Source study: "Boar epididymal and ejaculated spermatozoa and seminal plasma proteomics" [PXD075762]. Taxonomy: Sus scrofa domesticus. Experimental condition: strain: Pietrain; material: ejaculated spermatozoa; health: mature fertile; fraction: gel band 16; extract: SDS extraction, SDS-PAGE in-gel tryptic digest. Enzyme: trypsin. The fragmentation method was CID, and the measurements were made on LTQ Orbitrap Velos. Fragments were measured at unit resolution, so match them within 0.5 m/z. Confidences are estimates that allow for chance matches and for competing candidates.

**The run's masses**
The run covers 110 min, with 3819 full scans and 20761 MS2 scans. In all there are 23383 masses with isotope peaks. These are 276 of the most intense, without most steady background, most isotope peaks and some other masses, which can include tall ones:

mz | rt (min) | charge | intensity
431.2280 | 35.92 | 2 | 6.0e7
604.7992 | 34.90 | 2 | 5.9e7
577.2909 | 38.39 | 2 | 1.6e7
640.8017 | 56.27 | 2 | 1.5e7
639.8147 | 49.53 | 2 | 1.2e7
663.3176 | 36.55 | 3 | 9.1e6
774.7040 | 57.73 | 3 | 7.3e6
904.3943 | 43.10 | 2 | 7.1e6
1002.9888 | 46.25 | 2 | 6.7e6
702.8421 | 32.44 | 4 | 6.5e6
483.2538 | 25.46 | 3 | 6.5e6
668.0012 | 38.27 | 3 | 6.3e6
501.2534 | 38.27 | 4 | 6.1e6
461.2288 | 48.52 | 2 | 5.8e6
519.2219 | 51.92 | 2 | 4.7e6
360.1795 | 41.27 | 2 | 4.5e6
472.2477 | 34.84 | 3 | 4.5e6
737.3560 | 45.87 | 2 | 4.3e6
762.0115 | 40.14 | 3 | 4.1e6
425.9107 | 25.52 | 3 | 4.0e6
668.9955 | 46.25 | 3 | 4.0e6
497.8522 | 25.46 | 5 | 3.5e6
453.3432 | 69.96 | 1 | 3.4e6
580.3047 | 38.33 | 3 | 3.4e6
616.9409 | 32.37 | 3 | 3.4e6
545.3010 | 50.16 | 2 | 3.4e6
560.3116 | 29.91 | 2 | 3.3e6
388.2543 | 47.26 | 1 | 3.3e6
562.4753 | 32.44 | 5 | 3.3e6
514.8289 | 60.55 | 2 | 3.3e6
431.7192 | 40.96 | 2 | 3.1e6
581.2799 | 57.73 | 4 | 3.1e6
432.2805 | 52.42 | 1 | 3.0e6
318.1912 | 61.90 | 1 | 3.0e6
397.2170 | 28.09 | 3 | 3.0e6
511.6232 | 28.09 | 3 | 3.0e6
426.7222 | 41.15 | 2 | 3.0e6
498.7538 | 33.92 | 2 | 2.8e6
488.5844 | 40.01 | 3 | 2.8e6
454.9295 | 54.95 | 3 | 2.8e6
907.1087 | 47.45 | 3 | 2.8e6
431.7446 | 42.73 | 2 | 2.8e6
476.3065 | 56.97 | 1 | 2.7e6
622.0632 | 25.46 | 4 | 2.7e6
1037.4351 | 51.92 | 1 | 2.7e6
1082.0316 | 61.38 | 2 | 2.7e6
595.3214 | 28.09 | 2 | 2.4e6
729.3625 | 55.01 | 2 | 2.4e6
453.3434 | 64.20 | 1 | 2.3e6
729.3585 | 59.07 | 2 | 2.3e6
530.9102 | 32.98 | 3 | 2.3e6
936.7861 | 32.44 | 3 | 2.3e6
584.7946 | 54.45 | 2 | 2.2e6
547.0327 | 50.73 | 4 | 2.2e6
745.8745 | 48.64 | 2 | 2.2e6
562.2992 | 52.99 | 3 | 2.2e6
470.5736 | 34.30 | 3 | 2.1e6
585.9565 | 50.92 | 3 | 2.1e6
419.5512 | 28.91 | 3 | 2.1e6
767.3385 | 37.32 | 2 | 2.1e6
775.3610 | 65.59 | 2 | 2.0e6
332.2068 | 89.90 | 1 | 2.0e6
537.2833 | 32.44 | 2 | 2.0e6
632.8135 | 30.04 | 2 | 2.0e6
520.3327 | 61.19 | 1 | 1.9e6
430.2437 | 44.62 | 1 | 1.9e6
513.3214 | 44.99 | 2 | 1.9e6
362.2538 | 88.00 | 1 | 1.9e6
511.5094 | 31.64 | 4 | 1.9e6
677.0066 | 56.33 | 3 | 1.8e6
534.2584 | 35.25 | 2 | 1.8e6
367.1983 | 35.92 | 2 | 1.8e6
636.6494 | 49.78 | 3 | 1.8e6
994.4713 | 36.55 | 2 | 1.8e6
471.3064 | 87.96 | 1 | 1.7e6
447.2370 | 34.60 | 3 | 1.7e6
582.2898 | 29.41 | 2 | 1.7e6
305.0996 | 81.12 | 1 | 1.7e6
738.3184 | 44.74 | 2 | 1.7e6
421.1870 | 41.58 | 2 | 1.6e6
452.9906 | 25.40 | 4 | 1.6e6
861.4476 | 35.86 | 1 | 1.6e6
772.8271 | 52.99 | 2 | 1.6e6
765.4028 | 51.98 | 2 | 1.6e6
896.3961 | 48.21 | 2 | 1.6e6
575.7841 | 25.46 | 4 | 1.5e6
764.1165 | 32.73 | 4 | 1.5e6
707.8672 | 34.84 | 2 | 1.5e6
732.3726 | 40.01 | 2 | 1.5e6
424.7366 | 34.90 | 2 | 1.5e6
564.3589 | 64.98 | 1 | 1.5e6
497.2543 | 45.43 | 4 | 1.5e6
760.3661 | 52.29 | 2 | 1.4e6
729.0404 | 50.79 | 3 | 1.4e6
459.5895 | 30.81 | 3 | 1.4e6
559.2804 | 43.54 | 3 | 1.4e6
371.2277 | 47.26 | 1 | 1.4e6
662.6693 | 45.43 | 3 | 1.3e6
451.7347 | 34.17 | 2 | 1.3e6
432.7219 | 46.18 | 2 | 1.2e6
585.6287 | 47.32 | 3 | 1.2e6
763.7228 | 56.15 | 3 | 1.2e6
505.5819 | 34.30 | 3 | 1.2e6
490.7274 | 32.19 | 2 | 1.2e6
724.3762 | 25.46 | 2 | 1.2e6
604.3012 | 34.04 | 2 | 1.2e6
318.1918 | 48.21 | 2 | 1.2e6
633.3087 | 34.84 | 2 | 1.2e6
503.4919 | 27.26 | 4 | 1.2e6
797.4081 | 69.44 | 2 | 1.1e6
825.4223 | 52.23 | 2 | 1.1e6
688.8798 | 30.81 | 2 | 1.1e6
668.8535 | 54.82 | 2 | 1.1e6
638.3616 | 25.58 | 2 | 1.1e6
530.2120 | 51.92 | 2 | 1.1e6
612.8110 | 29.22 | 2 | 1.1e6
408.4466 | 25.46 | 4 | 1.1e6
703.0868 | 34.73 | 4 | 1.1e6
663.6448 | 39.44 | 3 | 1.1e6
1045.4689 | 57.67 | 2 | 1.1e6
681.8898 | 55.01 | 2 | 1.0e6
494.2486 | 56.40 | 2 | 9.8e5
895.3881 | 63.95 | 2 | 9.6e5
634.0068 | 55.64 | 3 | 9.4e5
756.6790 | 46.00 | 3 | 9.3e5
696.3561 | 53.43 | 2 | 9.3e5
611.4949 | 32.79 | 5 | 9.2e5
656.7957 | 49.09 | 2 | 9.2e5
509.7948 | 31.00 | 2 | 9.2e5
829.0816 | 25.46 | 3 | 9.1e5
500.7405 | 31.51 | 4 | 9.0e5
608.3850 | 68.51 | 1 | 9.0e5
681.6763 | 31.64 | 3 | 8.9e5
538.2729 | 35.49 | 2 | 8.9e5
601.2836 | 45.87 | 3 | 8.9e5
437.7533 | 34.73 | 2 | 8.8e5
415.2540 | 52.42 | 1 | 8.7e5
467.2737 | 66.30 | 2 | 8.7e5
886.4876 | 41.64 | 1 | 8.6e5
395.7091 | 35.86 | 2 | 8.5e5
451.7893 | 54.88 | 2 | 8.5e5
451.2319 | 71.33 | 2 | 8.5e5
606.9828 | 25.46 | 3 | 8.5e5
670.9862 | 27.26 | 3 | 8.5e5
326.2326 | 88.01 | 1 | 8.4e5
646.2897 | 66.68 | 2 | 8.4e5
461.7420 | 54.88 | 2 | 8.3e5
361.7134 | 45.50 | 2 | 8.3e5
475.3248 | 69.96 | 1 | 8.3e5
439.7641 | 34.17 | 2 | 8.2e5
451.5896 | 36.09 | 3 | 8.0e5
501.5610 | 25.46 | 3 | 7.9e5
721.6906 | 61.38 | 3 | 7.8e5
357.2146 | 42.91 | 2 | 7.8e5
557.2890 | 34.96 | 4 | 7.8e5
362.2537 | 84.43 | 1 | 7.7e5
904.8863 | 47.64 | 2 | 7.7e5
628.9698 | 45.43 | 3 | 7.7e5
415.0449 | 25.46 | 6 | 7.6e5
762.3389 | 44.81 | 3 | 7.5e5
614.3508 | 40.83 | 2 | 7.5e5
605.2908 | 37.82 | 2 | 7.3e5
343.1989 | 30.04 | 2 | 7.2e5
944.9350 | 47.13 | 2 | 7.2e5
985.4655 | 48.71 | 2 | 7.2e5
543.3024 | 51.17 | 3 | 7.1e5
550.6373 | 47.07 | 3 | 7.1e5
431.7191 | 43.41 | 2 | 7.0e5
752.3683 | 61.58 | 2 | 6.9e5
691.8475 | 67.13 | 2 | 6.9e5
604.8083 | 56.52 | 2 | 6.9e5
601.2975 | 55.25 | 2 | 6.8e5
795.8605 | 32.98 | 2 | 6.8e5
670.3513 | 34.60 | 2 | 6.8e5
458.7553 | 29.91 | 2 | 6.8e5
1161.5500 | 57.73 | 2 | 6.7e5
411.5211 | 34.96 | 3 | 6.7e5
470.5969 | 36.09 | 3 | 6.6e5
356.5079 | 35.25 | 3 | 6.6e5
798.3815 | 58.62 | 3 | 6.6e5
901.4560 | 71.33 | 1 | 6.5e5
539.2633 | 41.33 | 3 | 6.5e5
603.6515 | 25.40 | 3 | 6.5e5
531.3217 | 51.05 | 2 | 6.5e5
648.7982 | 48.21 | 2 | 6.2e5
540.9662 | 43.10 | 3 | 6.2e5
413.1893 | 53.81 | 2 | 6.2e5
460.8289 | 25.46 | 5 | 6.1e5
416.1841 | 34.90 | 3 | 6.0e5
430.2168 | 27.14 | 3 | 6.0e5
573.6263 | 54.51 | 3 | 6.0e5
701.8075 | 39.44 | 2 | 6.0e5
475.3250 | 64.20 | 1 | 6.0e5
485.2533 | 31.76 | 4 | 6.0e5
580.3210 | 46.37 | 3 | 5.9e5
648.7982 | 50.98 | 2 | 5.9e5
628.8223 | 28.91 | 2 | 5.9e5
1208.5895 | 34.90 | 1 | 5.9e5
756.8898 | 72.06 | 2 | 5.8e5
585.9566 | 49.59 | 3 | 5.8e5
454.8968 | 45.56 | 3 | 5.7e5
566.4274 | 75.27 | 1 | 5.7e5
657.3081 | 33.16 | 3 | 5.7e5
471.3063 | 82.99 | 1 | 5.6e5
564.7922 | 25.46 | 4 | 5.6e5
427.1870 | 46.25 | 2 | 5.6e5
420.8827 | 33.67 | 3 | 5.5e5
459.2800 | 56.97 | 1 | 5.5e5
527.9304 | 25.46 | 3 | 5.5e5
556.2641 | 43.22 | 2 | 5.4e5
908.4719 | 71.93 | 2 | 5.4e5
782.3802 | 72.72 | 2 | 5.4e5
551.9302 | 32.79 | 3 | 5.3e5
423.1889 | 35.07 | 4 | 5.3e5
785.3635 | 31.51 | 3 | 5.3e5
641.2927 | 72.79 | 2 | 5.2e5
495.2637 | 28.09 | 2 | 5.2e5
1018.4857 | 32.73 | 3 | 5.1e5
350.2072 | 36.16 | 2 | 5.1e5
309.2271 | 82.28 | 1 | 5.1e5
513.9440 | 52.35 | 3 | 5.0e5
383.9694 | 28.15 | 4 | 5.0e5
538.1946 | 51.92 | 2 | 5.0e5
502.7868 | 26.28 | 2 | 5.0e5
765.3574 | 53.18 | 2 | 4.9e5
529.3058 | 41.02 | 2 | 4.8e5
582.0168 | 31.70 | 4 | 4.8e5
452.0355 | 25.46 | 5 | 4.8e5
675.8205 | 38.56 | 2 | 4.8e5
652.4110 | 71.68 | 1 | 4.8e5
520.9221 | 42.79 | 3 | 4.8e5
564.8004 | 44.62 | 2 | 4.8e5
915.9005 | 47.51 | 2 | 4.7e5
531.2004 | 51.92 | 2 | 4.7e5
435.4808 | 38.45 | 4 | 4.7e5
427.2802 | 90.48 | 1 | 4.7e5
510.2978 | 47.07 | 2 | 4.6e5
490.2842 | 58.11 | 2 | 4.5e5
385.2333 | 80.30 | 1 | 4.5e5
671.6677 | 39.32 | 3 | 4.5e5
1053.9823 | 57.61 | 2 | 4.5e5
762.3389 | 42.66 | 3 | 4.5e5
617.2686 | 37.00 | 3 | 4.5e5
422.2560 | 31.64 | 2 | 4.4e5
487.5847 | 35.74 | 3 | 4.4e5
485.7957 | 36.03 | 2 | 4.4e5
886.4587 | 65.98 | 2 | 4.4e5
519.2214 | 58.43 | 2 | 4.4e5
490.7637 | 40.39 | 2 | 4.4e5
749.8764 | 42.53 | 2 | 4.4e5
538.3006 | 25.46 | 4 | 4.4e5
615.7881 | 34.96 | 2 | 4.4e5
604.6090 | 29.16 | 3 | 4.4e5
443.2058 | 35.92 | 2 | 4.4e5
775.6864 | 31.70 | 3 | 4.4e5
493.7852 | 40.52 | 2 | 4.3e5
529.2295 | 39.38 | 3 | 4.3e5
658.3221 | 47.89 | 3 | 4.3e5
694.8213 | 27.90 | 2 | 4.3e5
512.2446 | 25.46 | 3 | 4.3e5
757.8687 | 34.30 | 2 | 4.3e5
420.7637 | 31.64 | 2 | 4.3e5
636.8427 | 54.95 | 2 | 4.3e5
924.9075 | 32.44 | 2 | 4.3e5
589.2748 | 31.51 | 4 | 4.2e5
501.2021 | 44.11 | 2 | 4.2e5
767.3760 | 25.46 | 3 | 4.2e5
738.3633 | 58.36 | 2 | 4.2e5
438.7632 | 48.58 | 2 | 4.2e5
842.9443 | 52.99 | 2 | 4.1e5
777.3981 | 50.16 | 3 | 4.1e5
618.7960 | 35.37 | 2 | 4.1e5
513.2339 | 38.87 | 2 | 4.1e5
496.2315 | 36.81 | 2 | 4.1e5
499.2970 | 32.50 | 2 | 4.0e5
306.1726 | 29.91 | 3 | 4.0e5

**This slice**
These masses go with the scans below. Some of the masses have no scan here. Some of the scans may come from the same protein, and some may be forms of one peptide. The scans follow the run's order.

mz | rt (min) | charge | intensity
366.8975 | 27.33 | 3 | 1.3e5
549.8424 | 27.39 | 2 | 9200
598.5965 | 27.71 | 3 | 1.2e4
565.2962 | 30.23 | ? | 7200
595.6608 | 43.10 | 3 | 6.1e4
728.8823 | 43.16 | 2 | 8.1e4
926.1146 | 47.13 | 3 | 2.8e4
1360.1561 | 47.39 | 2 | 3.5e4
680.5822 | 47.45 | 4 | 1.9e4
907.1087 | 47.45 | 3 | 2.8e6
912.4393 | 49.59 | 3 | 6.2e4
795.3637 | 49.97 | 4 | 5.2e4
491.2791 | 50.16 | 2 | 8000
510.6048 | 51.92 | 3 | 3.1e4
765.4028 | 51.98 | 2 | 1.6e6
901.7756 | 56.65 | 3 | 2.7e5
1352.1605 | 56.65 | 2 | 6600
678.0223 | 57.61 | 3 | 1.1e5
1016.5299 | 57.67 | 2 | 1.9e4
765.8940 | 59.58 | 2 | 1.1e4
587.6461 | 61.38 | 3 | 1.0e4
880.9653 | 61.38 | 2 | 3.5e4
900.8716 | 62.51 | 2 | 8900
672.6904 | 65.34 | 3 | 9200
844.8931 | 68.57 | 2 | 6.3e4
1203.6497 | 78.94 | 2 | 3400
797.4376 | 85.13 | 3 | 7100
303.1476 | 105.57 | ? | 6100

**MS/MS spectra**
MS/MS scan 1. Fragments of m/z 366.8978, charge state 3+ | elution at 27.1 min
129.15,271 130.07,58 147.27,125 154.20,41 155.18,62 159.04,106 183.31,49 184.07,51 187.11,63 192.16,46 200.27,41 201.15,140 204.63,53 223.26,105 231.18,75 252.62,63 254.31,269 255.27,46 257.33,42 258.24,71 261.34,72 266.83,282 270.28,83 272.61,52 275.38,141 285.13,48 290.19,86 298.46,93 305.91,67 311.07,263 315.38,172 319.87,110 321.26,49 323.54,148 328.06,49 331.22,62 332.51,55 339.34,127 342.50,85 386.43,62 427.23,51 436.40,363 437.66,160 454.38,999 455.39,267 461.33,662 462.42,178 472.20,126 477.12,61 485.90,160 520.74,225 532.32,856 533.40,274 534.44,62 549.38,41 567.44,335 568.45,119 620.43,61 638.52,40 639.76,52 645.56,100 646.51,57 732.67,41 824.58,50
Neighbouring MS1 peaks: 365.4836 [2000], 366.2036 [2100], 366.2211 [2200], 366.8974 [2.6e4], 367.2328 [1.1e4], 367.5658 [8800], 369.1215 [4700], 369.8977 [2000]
Best candidate: RPLSLAWKK
ID confidence: firm
Not ruled out: nothing close
Annotation: 129.15 a1 or y1-H2O; 147.27 y1; 159.04 immonium W; 254.31 b2; 257.33 y2-H2O; 266.83 y4++; 275.38 y2; 319.87 b6++; 323.54 y5++; 339.34 a3; 436.40 b4-H2O; 454.38 b4; 455.39 b4 13C; 461.33 y3; 462.42 y3 13C; 472.20 y8++; 477.12 b8++; 532.32 y4; 533.40 y4 13C; 567.44 b5; 568.45 b5 13C; 620.43 b6-H2O; 638.52 b6; 645.56 y5; 732.67 y6; 824.58 b7

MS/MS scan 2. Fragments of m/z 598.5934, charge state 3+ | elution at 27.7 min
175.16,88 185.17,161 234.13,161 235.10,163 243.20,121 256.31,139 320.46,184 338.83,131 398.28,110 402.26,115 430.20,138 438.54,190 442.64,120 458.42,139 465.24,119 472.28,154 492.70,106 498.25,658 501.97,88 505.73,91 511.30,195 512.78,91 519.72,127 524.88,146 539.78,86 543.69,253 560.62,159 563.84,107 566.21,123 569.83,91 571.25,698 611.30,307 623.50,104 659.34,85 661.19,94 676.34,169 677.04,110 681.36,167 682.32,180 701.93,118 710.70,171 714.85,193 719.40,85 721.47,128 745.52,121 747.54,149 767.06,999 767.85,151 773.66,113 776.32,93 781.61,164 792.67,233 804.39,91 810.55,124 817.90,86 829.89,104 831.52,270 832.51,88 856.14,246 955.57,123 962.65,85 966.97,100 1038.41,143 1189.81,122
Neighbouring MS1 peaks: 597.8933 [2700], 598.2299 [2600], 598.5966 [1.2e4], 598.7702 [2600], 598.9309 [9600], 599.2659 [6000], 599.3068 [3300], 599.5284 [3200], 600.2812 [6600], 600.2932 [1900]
Best candidate: C(cam)TSQKPTC(cam)GYLYC(cam)R
ID confidence: good
Not ruled out: nothing close
Annotation: 175.16 y1; 234.13 a2; 402.26 b7++; 498.25 y3; 611.30 y4; 659.34 y10++; 721.47 b12-H2O++; 767.06 y12++; 810.55 b13++; 831.52 y6; 832.51 y6 13C

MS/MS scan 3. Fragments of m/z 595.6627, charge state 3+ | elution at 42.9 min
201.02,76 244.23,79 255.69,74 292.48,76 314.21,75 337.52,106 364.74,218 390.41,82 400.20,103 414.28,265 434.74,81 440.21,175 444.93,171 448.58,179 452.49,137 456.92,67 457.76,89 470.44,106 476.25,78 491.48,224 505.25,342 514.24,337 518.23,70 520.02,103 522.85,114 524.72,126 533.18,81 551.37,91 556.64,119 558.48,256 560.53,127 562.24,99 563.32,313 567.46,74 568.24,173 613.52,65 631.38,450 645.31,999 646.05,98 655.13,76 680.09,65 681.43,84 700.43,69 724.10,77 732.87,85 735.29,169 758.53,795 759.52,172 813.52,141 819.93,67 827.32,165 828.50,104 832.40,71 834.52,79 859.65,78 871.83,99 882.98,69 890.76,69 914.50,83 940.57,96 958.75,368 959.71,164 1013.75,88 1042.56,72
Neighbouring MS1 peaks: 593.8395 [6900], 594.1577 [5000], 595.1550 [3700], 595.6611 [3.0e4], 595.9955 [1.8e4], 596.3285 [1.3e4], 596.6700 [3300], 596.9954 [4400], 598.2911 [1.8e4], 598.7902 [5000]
Best candidate: VRC(cam)SQPVSILSPNSLK
ID confidence: firm
Not ruled out: nothing close
Annotation: 364.74 b6++; 414.28 b7++; 457.76 b8++; 505.25 b9-H2O++; 514.24 b9++; 558.48 y5; 631.38 b5; 645.31 y6; 700.43 a6; 758.53 y7; 759.52 y7 13C; 819.93 b15++; 827.32 b7; 828.50 b7 13C; 834.52 y15-H2O++; 914.50 b8; 958.75 y9; 959.71 y9 13C

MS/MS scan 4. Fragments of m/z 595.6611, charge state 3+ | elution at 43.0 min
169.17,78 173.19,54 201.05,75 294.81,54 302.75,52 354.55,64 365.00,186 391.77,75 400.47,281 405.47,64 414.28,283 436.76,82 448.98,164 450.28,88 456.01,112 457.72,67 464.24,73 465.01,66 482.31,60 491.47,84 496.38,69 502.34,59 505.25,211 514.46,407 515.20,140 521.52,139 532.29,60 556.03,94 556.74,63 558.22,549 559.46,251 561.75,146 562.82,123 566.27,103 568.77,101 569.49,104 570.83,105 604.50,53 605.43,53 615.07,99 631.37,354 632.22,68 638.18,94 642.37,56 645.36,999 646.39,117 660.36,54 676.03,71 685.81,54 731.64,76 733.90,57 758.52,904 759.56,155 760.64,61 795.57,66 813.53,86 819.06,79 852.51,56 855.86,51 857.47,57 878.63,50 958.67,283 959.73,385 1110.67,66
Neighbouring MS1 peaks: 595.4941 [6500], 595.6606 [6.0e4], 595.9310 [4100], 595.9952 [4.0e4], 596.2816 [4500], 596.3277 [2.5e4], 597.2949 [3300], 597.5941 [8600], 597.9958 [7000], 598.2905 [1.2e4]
Same precursor as scan 3 and at about the same time. The peaks in common include scan 3's b6++, b7++, b8++, b9++, y5, y6, y7 and y9.
Best candidate: VRC(cam)SQPVSILSPNSLK
ID confidence: firm
Not ruled out: nothing close
Annotation: 365.00 b6++; 414.28 b7++; 436.76 y8++; 448.98 b8-H2O++; 457.72 b8++; 505.25 b9-H2O++; 514.46 b9++; 558.22 y5; 570.83 b10++; 631.37 b5; 632.22 b5 13C; 645.36 y6; 646.39 y6 13C; 758.52 y7; 759.56 y7 13C; 958.67 y9

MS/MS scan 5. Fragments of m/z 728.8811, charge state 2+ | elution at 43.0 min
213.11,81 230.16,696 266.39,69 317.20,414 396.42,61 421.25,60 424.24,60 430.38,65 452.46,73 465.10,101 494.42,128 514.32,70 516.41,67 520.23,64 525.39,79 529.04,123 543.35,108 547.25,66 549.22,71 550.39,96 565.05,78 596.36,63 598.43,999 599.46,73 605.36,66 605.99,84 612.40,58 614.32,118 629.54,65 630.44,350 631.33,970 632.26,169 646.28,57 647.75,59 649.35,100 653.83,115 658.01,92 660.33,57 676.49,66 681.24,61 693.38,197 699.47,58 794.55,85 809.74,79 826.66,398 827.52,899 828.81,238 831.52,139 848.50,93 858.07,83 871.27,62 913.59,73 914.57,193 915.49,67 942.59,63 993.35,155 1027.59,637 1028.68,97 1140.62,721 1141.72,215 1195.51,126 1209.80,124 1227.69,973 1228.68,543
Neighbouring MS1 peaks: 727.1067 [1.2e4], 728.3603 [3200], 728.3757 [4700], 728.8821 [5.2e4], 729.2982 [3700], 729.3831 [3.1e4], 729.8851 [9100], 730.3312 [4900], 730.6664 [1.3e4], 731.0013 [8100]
Compared with scan 4, the neutral mass is about 328.21 Da lighter. Recurring here: scan 4's b5 and b9++. Moved by the same mass: that scan's y5 to 230.16 (y2 here), y6 to 317.20 (y3 here), y7 to 430.38 (y4 here), y9 to 630.44 (y6 here).
Best candidate: VRC(cam)SQPVSILSPN
ID confidence: firm
Not ruled out: nothing close
Annotation: 213.11 y2-NH3; 230.16 y2; 317.20 y3; 430.38 y4; 514.32 b9++; 525.39 y5-H2O; 543.35 y5; 612.40 y6-H2O; 614.32 b5-NH3; 630.44 y6; 631.33 b5; 632.26 b5 13C; 826.66 y8; 827.52 b7; 914.57 b8; 915.49 b8 13C; 1027.59 b9; 1028.68 b9 13C; 1140.62 b10; 1141.72 b10 13C; 1227.69 b11; 1228.68 b11 13C

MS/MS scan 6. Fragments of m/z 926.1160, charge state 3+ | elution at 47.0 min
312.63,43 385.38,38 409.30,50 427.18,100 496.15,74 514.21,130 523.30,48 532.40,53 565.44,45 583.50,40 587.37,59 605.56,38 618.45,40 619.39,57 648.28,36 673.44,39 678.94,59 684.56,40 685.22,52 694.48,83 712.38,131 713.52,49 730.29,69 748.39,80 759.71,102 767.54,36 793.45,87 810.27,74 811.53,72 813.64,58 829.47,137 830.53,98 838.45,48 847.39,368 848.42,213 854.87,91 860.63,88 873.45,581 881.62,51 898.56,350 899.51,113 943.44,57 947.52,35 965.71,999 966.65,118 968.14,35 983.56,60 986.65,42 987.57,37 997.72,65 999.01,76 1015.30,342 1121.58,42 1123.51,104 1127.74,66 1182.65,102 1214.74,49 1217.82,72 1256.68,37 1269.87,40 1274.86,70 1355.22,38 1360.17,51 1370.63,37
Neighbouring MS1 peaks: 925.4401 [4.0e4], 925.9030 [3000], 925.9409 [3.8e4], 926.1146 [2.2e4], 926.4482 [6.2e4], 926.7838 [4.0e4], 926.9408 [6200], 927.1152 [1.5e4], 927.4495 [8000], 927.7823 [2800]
Best candidate: EVDTSSEVPITTM(ox)TSPVSSH(cam)ITATGR
ID confidence: fair
Not ruled out: nothing close
Annotation: 427.18 b4-H2O; 514.21 b5-H2O; 532.40 b5; 618.45 y6; 619.39 b6; 730.29 b7-H2O; 748.39 b7; 759.71 y14++; 829.47 b8-H2O; 847.39 b8; 848.42 b8 13C; 860.63 y16++; 965.71 y18++; 986.65 y9; 1015.30 y19++; 1123.51 y21++; 1182.65 y11; 1269.87 y12; 1274.86 y24++; 1370.63 y13

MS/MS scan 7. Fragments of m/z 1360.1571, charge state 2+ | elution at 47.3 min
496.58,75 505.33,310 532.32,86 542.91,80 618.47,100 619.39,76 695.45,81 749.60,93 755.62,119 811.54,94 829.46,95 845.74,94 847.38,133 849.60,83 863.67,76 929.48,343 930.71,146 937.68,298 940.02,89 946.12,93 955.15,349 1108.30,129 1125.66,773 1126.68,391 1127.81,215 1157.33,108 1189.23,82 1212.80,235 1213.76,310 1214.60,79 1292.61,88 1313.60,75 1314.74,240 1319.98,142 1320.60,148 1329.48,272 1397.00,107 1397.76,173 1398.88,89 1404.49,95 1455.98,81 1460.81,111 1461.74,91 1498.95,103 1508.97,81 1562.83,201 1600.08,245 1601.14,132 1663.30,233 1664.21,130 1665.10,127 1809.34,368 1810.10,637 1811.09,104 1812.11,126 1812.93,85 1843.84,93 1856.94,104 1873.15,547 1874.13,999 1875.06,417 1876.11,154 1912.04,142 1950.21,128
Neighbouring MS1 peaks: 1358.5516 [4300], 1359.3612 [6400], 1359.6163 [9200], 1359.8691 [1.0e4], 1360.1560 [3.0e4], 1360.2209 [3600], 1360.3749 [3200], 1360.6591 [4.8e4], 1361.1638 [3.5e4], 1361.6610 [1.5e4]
Best candidate: EVDTSSEVPITTM(ox)TSPVSSHITATGR
ID confidence: good
Not ruled out: nothing close
Annotation: 505.33 y5; 532.32 b5; 618.47 y6; 755.62 y7; 829.46 b8-H2O; 847.38 b8; 929.48 y9; 1108.30 b21++; 1125.66 y11; 1126.68 y11 13C; 1212.80 y12; 1313.60 y13; 1460.81 y14; 1461.74 y14 13C; 1873.15 y18

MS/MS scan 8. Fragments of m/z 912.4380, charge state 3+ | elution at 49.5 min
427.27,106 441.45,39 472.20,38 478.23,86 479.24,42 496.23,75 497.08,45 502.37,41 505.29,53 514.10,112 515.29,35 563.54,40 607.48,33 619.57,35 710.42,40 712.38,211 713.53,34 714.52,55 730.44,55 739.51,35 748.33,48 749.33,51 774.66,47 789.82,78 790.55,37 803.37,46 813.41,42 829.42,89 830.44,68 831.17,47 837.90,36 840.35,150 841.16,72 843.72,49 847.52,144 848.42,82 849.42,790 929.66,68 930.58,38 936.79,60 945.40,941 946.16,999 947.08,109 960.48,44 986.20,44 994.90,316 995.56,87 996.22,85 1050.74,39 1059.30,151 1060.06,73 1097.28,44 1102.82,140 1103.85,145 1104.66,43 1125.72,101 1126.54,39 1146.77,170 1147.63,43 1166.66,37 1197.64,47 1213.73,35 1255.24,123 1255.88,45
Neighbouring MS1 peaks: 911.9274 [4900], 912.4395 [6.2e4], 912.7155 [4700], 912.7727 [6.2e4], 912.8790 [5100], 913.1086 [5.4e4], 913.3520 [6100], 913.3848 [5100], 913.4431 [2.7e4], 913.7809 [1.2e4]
Best candidate: EVDTSSEVPITTM(diox)TSPVSSHITATGR
ID confidence: tentative
Not ruled out: nothing close
Annotation: 427.27 b4-H2O; 505.29 y5; 514.10 b5-H2O; 515.29 b5-H2O 13C; 748.33 b7; 829.42 b8-H2O; 840.35 y16++; 847.52 b8; 848.42 b8 13C; 929.66 y9; 930.58 y9 13C; 945.40 y18++; 994.90 y19++; 1059.30 y20++ or b20++; 1102.82 y21++; 1125.72 y11; 1126.54 y11 13C; 1166.66 b22++

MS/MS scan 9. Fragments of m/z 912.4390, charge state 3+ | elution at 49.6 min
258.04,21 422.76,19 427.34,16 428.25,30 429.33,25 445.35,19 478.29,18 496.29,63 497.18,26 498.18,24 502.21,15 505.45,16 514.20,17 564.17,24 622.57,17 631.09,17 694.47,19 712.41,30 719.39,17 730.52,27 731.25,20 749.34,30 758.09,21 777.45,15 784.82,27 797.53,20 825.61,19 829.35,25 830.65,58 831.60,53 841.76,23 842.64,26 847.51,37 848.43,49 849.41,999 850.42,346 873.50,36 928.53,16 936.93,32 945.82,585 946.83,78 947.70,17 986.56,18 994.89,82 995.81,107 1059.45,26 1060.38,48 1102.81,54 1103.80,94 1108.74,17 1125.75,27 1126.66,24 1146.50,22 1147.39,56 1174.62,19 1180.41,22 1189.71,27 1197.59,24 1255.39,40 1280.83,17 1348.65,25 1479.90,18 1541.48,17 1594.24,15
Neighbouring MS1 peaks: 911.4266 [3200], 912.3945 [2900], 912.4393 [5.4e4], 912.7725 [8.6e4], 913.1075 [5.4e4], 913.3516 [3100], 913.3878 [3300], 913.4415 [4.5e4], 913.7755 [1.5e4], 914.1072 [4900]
Best candidate: EVDTSSEVP(ox)ITTM(ox)TSPVSSHITATGR
ID confidence: speculative
Not ruled out: nothing close
Annotation: 829.35 b8-H2O; 842.64 y8; 847.51 b8; 994.89 y19++; 1102.81 y21++; 1125.75 y11; 1126.66 y11 13C

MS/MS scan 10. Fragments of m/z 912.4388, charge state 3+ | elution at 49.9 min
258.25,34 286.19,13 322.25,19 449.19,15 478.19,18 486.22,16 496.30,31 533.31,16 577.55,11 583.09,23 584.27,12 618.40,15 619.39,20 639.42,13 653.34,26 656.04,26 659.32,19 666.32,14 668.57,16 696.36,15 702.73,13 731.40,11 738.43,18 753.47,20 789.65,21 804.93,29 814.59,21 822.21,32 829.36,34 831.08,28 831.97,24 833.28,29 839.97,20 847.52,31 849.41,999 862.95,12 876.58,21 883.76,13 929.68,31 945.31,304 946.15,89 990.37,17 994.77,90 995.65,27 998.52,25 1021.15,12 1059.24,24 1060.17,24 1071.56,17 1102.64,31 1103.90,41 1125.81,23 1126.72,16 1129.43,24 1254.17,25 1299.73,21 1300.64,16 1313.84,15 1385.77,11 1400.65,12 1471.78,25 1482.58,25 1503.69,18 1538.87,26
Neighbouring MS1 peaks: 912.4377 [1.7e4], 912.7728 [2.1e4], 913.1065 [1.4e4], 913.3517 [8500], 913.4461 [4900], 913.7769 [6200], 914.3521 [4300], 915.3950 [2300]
Best candidate: EVDTSSEVPITTM(diox)TSPVSSHITATGR
ID confidence: speculative
Not ruled out: nothing close
Annotation: 619.39 b6; 753.47 b14-H2O++; 789.65 y15++; 829.36 b8-H2O; 847.52 b8; 929.68 y9; 945.31 y18++; 994.77 y19++; 1059.24 y20++; 1102.64 y21++; 1254.17 y24++

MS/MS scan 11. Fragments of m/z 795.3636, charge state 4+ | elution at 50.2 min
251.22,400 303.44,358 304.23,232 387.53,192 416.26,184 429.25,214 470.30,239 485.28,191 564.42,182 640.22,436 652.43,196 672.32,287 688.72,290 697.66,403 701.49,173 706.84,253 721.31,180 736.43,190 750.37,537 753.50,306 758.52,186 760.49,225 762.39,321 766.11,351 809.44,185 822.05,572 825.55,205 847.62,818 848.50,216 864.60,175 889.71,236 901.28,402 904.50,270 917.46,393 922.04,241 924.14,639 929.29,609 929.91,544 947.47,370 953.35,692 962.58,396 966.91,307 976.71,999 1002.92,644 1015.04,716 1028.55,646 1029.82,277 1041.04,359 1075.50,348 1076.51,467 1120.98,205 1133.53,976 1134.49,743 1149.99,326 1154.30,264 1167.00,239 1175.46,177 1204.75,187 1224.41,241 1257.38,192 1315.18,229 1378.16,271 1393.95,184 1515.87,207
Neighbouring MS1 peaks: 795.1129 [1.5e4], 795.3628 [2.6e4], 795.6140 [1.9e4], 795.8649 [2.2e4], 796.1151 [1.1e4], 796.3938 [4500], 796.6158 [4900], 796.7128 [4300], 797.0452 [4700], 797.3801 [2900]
Best candidate: HLAAC(cam)SLC(cam)DFC(cam)SLKLEQC(cam)HSETNLQR at M+1
ID confidence: good
Not ruled out: nothing close
Annotation: 251.22 b2; 303.44 y2; 416.26 y3; 640.22 b6; 701.49 y11++; 753.50 b7; 760.49 y6; 809.44 y19+++; 822.05 y13++; 847.62 y7; 848.50 y7 13C; 922.04 y15++; 929.29 y22+++; 976.71 y24+++; 1028.55 b9; 1075.50 y17++; 1175.46 b10

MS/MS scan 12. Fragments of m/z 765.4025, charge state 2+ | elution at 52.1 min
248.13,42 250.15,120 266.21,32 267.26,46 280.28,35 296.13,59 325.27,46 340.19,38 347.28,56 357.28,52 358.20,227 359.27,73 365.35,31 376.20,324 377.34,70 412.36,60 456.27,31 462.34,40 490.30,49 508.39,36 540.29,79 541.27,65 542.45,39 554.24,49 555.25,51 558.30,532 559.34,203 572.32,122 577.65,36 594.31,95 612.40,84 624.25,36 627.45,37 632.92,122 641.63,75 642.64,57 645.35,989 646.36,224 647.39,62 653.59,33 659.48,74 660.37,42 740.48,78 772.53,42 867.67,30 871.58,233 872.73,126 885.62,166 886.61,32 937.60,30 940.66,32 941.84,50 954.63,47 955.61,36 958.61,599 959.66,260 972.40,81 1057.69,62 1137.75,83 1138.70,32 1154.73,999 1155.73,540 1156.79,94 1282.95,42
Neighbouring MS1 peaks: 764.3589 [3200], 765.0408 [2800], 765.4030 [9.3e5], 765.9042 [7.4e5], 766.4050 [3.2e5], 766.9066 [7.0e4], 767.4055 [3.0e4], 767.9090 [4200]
Relative to scan 4, the neutral mass is about 255.17 Da lighter. Recurring here: that scan's y5, y6 and y9. Shifted by that mass: scan 4's b5 to 376.20 (b3 here).
Best candidate: C(cam)SQPVSILSPNSLK
ID confidence: firm
Not ruled out: nothing close
Annotation: 248.13 b2; 347.28 y3; 358.20 b3-H2O; 376.20 b3; 377.34 b3 13C; 456.27 b4-NH3; 540.29 y5-H2O; 554.24 b5-H2O; 555.25 b5-NH3; 558.30 y5; 559.34 y5 13C; 572.32 b5; 627.45 y6-H2O; 632.92 y12-H2O++; 645.35 y6; 646.36 y6 13C; 659.48 b6; 660.37 b6 13C; 740.48 y7-H2O; 772.53 b7; 871.58 y8; 872.73 y8 13C; 885.62 b8; 886.61 b8 13C; 940.66 y9-H2O; 954.63 b9-H2O; 958.61 y9; 959.66 y9 13C; 972.40 b9; 1057.69 y10; 1137.75 y11-NH3; 1138.70 y11-NH3 13C; 1154.73 y11; 1155.73 y11 13C

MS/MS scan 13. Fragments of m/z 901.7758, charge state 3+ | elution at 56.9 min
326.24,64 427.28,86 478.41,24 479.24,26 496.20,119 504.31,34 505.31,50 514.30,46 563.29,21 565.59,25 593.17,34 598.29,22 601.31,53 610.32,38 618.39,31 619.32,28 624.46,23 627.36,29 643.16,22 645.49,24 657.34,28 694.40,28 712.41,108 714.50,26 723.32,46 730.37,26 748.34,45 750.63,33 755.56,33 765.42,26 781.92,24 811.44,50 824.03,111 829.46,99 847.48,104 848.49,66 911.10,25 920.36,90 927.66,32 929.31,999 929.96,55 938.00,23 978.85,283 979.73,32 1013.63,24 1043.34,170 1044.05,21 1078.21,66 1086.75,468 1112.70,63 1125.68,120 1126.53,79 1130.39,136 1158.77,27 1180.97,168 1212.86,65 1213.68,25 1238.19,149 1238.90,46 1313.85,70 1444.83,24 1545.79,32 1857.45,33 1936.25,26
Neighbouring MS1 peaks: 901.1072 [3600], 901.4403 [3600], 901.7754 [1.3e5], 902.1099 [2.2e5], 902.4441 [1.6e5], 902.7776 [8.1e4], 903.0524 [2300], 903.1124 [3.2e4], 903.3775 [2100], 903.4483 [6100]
Relative to scan 7, the neutral mass is about 15.99 Da lighter. Shared peaks include scan 7's b8, y5, y6, y7, y11, y12 and y13. Moved by the same mass: that scan's y14 to 1444.83.
Best candidate: EVDTSSEVPITTMTSPVSSHITATGR
ID confidence: firm
Not ruled out: nothing close
Annotation: 326.24 b3-H2O; 427.28 b4-H2O; 504.31 a5; 505.31 y5; 514.30 b5-H2O; 618.39 y6; 657.34 y13++; 730.37 b7-H2O; 748.34 b7; 755.56 y7; 824.03 y16++; 829.46 b8-H2O or b16-H2O++; 847.48 b8; 848.49 b8 13C; 920.36 y18-H2O++; 929.31 y18++; 978.85 y19++; 1043.34 y20++; 1086.75 y21++; 1125.68 y11; 1126.53 y11 13C; 1130.39 y22++; 1158.77 b11; 1180.97 y23++; 1212.86 y12; 1213.68 y12 13C; 1238.19 y24++; 1313.85 y13; 1444.83 y14; 1545.79 y15

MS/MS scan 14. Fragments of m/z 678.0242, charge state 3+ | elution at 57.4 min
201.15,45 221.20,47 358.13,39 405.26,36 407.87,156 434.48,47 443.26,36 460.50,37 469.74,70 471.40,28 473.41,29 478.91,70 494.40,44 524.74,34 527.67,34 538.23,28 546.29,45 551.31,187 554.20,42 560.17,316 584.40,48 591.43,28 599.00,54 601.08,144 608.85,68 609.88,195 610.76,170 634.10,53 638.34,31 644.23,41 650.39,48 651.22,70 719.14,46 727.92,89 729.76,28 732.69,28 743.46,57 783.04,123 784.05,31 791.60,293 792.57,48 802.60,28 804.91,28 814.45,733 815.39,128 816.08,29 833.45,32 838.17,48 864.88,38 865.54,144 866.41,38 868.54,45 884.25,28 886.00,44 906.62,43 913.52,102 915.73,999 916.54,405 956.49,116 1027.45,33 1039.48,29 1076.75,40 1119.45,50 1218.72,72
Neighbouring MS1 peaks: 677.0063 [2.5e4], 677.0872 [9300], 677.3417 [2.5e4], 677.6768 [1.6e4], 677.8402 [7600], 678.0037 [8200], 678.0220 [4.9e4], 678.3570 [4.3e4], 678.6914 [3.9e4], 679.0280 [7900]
Best candidate: DREQTLAAAYVPVM(ox)LNPK
ID confidence: firm
Not ruled out: nothing close
Annotation: 201.15 b3++; 407.87 b7++ or y7++; 443.26 b8++; 471.40 y4; 478.91 b9++; 551.31 b10-H2O++; 560.17 b10++; 601.08 b11-H2O++ or y11-H2O++; 609.88 y11++ or b11++; 814.45 y7 or b7; 838.17 b15++; 868.54 b8-NH3; 913.52 y8; 956.49 b9; 1076.75 y9

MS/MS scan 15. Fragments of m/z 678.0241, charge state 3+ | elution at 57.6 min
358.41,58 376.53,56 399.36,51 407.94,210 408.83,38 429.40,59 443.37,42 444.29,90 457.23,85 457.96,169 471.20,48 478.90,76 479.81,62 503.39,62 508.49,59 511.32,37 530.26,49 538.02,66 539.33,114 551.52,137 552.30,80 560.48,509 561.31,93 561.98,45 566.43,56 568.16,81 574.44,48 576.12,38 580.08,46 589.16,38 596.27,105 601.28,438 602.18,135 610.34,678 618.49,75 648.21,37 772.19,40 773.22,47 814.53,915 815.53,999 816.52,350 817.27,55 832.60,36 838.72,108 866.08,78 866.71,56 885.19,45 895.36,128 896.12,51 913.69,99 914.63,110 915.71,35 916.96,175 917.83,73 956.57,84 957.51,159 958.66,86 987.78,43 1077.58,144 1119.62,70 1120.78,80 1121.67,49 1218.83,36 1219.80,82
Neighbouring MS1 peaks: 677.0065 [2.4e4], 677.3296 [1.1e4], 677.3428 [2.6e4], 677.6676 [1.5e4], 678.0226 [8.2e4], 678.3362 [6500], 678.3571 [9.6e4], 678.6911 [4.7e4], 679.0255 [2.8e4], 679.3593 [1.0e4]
Same precursor as scan 14 and at about the same time. Recurring here: that scan's b8++, b9, b9++, b10++ and y8.
Best candidate: DREQTLAAAYVPVM(ox)LNPK
ID confidence: firm
Not ruled out: nothing close
Annotation: 358.41 y3; 407.94 b7++ or y7++; 443.37 b8++; 478.90 b9++; 511.32 b4-H2O; 551.52 b10-H2O++; 560.48 b10++; 574.44 y10++; 618.49 y5; 814.53 y7 or b7; 895.36 b16++; 913.69 y8; 956.57 b9; 1119.62 b10

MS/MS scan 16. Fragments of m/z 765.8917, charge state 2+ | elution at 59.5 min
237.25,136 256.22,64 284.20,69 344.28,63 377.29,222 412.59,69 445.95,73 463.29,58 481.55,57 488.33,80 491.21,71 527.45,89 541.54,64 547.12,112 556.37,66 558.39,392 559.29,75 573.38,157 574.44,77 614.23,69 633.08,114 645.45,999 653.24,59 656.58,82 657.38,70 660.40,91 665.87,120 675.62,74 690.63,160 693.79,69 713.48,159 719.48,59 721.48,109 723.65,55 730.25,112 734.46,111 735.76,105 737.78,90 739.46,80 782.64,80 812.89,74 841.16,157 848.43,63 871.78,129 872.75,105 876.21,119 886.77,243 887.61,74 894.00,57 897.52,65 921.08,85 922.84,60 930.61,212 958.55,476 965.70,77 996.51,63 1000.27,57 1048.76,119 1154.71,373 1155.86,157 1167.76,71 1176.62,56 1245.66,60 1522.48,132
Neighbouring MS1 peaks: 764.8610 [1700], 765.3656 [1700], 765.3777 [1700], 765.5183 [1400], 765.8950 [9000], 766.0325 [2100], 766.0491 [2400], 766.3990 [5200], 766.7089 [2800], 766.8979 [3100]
Best candidate: C(cam)SQ(deam)PVSILSPNSLK
ID confidence: tentative
Not ruled out: nothing close
Annotation: 377.29 b3; 541.54 y5-NH3; 556.37 b5-NH3; 558.39 y5; 559.29 y5 13C; 573.38 b5; 574.44 b5 13C; 645.45 y6; 660.40 b6; 871.78 y8; 886.77 b8; 887.61 b8 13C; 958.55 y9; 1154.71 y11; 1155.86 y11 13C; 1167.76 b11-NH3

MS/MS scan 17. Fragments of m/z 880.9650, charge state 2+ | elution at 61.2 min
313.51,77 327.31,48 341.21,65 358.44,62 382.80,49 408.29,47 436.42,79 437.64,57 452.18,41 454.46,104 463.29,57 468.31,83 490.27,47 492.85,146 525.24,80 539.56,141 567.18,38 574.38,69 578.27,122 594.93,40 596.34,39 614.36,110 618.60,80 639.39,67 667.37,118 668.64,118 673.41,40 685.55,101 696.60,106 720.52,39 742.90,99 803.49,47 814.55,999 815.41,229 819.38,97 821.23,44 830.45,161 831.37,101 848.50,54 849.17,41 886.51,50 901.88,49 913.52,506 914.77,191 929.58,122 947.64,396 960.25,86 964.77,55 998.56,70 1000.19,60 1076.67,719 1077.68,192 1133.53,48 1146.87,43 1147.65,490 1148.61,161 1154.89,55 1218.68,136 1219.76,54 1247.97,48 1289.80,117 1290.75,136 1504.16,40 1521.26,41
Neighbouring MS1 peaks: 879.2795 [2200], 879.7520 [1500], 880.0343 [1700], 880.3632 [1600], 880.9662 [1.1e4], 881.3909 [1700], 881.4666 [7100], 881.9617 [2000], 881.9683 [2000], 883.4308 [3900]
Against scan 15, the neutral mass is about 271.14 Da lighter. The peaks in common include scan 15's y3, y5, y8 and y10++. Moved by the same mass: that scan's b9 to 685.55 (b7 here), b10 to 848.50 (b8 here).
Best candidate: EQTLAAAYVPVM(ox)LNPK
ID confidence: firm
Not ruled out: nothing close
Annotation: 341.21 b3-H2O; 358.44 y3; 454.46 b4-H2O or y4-NH3; 525.24 b5-H2O; 574.38 y10++; 596.34 b6-H2O; 614.36 b6; 618.60 y5; 667.37 b7-H2O; 685.55 b7; 814.55 y7; 815.41 y7 13C; 830.45 b8-H2O; 831.37 b8-H2O 13C; 848.50 b8; 913.52 y8; 929.58 b9-H2O; 947.64 b9; 1076.67 y9; 1077.68 y9 13C; 1147.65 y10; 1148.61 y10 13C; 1218.68 y11; 1219.76 y11 13C; 1289.80 y12; 1290.75 b12

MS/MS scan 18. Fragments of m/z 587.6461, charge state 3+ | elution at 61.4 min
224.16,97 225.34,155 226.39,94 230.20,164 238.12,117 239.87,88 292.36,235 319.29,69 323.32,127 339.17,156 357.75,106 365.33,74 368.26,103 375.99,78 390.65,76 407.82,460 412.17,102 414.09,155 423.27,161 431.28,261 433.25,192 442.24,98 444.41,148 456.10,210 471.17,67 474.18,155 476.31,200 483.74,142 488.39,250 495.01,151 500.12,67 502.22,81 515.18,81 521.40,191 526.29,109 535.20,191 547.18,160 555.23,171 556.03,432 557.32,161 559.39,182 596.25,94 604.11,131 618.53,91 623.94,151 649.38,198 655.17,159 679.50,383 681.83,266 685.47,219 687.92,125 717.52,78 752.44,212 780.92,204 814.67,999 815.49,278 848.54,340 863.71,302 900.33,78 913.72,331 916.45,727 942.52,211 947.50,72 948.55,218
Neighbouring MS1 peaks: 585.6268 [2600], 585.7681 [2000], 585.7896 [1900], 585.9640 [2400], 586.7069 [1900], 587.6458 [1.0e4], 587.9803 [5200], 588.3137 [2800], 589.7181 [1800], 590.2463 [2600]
The same neutral mass as scan 17, at another charge and at about the same time. Recurring here: that scan's b7, b8, b9, y5, y7 and y8.
Best candidate: EQTLAAAYVPVM(ox)LNPK
ID confidence: firm
Not ruled out: nothing close
Annotation: 230.20 a2; 407.82 y7++; 618.53 y5; 685.47 b7; 717.52 y6; 752.44 y14++; 814.67 y7; 815.49 y7 13C; 848.54 b8; 913.72 y8; 947.50 b9

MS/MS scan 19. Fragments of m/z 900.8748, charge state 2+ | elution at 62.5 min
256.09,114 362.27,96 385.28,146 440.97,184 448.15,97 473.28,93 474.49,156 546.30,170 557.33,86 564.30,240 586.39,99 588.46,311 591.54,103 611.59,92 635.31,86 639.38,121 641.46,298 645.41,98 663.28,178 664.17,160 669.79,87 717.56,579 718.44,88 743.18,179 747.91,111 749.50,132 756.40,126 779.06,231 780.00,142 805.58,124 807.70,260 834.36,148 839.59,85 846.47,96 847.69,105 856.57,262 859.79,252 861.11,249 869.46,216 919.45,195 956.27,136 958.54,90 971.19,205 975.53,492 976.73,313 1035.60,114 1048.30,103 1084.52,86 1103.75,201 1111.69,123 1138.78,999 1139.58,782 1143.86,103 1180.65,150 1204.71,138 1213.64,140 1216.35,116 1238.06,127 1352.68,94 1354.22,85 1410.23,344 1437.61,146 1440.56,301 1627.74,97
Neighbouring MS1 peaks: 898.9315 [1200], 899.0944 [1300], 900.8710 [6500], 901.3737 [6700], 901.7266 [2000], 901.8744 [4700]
Best candidate: DEM(ox)GDVYEEENIWR
ID confidence: firm
Not ruled out: nothing close
Annotation: 474.49 y3; 546.30 b5-H2O; 564.30 b5; 588.46 y4; 635.31 a6; 645.41 b6-H2O; 663.28 b6; 717.56 y5; 718.44 y5 13C; 779.06 y12++; 846.47 y6; 958.54 y7-NH3; 975.53 y7; 1084.52 b9; 1138.78 y8; 1213.64 b10; 1352.68 y10; 1440.56 b12

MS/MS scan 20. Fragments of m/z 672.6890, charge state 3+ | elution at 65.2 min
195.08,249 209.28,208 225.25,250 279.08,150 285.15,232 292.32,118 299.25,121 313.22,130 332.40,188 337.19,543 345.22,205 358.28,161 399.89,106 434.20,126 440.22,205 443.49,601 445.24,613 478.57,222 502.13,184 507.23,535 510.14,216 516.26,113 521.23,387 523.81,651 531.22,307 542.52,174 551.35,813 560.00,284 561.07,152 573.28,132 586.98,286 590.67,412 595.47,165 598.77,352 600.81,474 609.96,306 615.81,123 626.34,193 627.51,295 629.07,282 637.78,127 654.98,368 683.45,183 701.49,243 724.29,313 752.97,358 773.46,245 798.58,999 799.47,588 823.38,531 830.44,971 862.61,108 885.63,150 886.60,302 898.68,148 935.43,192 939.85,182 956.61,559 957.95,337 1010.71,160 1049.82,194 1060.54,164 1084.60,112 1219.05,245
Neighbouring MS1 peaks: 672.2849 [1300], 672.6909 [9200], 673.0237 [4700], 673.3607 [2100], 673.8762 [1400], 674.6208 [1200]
Relative to scan 15, the neutral mass is about 16.01 Da lighter. The peaks in common include that scan's b8++, b9 and y3.
Best candidate: DREQTLAAAYVPVMLNPK
ID confidence: firm
Not ruled out: nothing close
Annotation: 358.28 y3; 399.89 y7++; 443.49 b8++; 531.22 y9++; 551.35 b10-H2O++; 600.81 b11-H2O++; 609.96 b11++; 637.78 y12++; 683.45 y6-H2O; 701.49 y6; 773.46 b14++; 798.58 y7; 799.47 y7 13C; 885.63 b8; 935.43 b17++; 956.61 b9; 1060.54 y9

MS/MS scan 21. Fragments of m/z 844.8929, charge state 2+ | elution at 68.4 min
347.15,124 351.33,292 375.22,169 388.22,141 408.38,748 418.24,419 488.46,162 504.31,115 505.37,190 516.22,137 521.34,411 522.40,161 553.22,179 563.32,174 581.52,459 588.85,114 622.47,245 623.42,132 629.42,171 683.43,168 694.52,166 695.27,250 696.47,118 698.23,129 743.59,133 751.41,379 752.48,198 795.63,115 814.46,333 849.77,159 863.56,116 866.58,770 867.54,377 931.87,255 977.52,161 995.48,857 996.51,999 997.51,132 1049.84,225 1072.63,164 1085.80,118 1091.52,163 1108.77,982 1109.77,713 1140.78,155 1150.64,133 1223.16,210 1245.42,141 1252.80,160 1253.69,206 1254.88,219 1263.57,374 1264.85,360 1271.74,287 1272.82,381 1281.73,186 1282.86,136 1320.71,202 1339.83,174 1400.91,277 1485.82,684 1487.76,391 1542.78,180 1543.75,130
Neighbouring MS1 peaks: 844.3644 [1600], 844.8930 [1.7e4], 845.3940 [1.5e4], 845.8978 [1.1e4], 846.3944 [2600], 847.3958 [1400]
Best candidate: AW(diox)QYLEDETLGFGK
ID confidence: good
Not ruled out: nothing close
Annotation: 351.33 y3; 408.38 y4; 418.24 b3; 504.31 y5-NH3; 521.34 y5; 522.40 y5 13C; 563.32 b4-H2O; 581.52 b4; 622.47 y6; 623.42 y6 13C; 694.52 b5; 751.41 y7; 752.48 y7 13C; 866.58 y8; 867.54 y8 13C; 977.52 y9-H2O; 995.48 y9; 1108.77 y10; 1109.77 y10 13C; 1150.64 b9-H2O; 1253.69 y11-H2O or a10; 1263.57 b10-H2O; 1271.74 y11; 1281.73 b10; 1282.86 b10 13C; 1320.71 b11-H2O; 1485.82 b12; 1542.78 b13; 1543.75 b13 13C

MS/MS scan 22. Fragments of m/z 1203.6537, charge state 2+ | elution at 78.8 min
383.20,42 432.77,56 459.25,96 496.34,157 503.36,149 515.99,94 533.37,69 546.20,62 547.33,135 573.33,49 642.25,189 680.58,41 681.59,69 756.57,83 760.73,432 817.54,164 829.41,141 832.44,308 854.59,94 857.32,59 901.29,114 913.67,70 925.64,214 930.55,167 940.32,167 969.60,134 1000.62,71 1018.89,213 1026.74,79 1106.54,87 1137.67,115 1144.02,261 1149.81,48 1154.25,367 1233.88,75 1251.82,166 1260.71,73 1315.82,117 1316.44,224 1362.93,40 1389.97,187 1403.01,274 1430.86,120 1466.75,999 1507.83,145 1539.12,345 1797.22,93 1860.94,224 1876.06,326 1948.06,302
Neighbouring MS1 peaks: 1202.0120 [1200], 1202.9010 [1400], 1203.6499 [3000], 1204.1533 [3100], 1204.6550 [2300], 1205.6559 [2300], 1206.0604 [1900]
Best candidate: TPFISPLLASQSM(ox)SIGTQIGTLK
ID confidence: good
Not ruled out: nothing close
Annotation: 459.25 b4; 546.20 b5; 681.59 y13-H2O++; 756.57 b7; 760.73 y7; 817.54 y8; 913.67 y9-NH3; 930.55 y9; 940.32 b9; 1000.62 y10-NH3; 1137.67 b11-H2O; 1233.88 y12-H2O; 1251.82 y12; 1362.93 y13-NH3; 1389.97 b13; 1466.75 y14; 1860.94 y18; 1876.06 b18; 1948.06 y19

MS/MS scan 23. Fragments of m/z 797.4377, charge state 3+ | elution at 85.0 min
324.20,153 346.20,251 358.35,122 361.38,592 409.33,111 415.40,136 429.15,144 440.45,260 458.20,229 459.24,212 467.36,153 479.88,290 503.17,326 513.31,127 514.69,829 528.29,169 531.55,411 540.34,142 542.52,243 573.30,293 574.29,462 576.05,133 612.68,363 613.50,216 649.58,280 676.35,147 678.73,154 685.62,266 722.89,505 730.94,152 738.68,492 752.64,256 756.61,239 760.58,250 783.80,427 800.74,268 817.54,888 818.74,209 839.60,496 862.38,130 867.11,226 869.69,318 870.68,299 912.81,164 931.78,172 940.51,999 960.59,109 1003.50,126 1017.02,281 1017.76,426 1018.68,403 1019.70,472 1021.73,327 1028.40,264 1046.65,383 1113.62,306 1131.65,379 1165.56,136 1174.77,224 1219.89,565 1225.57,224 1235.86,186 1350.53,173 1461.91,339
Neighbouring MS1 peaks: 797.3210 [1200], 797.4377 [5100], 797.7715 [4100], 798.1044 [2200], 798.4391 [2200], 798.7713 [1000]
Compared with scan 22, this peptide measures about 16.00 Da lighter. Shared peaks include scan 22's b7, b9, y7 and y8. Shifted by that mass: that scan's y12 to 1235.86.
Best candidate: TPFISPLLASQSMSIGTQIGTLK
ID confidence: firm
Not ruled out: nothing close
Annotation: 346.20 b3; 361.38 y3; 409.33 y8++; 531.55 y5; 678.73 b13-H2O++; 730.94 b14++; 752.64 y15-H2O++; 756.61 b7; 760.58 y7; 817.54 y8; 869.69 b8; 940.51 b9; 1017.76 y10; 1113.62 b22-H2O++; 1235.86 y12

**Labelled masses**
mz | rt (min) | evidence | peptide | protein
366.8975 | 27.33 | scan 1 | RPLSLAWKK | Uncharacterized protein (A0A8D0SLH5)
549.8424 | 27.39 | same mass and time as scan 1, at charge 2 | RPLSLAWKK | Uncharacterized protein (A0A8D0SLH5)
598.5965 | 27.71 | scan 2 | C(cam)TSQKPTC(cam)GYLYC(cam)R | Uncharacterized protein (A0A8D0SLH5)
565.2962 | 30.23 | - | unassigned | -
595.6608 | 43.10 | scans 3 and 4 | VRC(cam)SQPVSILSPNSLK | ACRBP
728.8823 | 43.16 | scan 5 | VRC(cam)SQPVSILSPN | ACRBP
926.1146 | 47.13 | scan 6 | EVDTSSEVPITTM(ox)TSPVSSH(cam)ITATGR (uncertain) | ACRBP, if the peptide is right
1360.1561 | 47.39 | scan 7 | EVDTSSEVPITTM(ox)TSPVSSHITATGR | ACRBP
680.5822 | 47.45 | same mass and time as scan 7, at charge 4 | EVDTSSEVPITTM(ox)TSPVSSHITATGR | ACRBP
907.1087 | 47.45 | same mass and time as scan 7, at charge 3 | EVDTSSEVPITTM(ox)TSPVSSHITATGR | ACRBP
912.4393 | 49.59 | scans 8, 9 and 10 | EVDTSSEVPITTM(diox)TSPVSSHITATGR (only a guess) | ACRBP, if the peptide is right
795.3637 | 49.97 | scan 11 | HLAAC(cam)SLC(cam)DFC(cam)SLKLEQC(cam)HSETNLQR at M+1 | ACRBP
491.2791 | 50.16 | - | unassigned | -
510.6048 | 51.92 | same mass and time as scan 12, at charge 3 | C(cam)SQPVSILSPNSLK | ACRBP
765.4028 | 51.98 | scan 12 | C(cam)SQPVSILSPNSLK | ACRBP
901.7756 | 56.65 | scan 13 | EVDTSSEVPITTMTSPVSSHITATGR | ACRBP
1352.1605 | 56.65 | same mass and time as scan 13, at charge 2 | EVDTSSEVPITTMTSPVSSHITATGR | ACRBP
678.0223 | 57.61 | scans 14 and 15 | DREQTLAAAYVPVM(ox)LNPK | Uncharacterized protein (A0A8D0SLH5)
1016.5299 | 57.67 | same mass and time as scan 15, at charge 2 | DREQTLAAAYVPVM(ox)LNPK | Uncharacterized protein (A0A8D0SLH5)
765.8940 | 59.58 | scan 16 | C(cam)SQ(deam)PVSILSPNSLK (only a guess) | ACRBP, if the peptide is right
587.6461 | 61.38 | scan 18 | EQTLAAAYVPVM(ox)LNPK | Uncharacterized protein (A0A8D0SLH5)
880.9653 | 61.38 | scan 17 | EQTLAAAYVPVM(ox)LNPK | Uncharacterized protein (A0A8D0SLH5)
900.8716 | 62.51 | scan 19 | DEM(ox)GDVYEEENIWR | ACRBP
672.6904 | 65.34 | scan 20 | DREQTLAAAYVPVMLNPK | Uncharacterized protein (A0A8D0SLH5)
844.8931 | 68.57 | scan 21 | AW(diox)QYLEDETLGFGK | ACRBP
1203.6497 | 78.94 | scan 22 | TPFISPLLASQSM(ox)SIGTQIGTLK | ACRBP
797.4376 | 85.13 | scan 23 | TPFISPLLASQSMSIGTQIGTLK | ACRBP
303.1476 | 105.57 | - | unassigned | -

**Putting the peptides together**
- Scans 1, 2, 14, 15, 17, 18 and 20: 4 peptides of Uncharacterized protein (A0A8D0SLH5). These scans cover residues 38-64 and 88-101 of its 122 residues.
- Scans 3, 4, 5, 7, 11, 12, 13, 19, 21, 22 and 23: 8 peptides of Acrosin-binding protein (ACRBP, Q29016). These scans cover residues 121-162, 292-305, 341-354, 364-389 and 398-420 of its 539 residues. Scans 6, 8, 9, 10 and 16 may belong here too.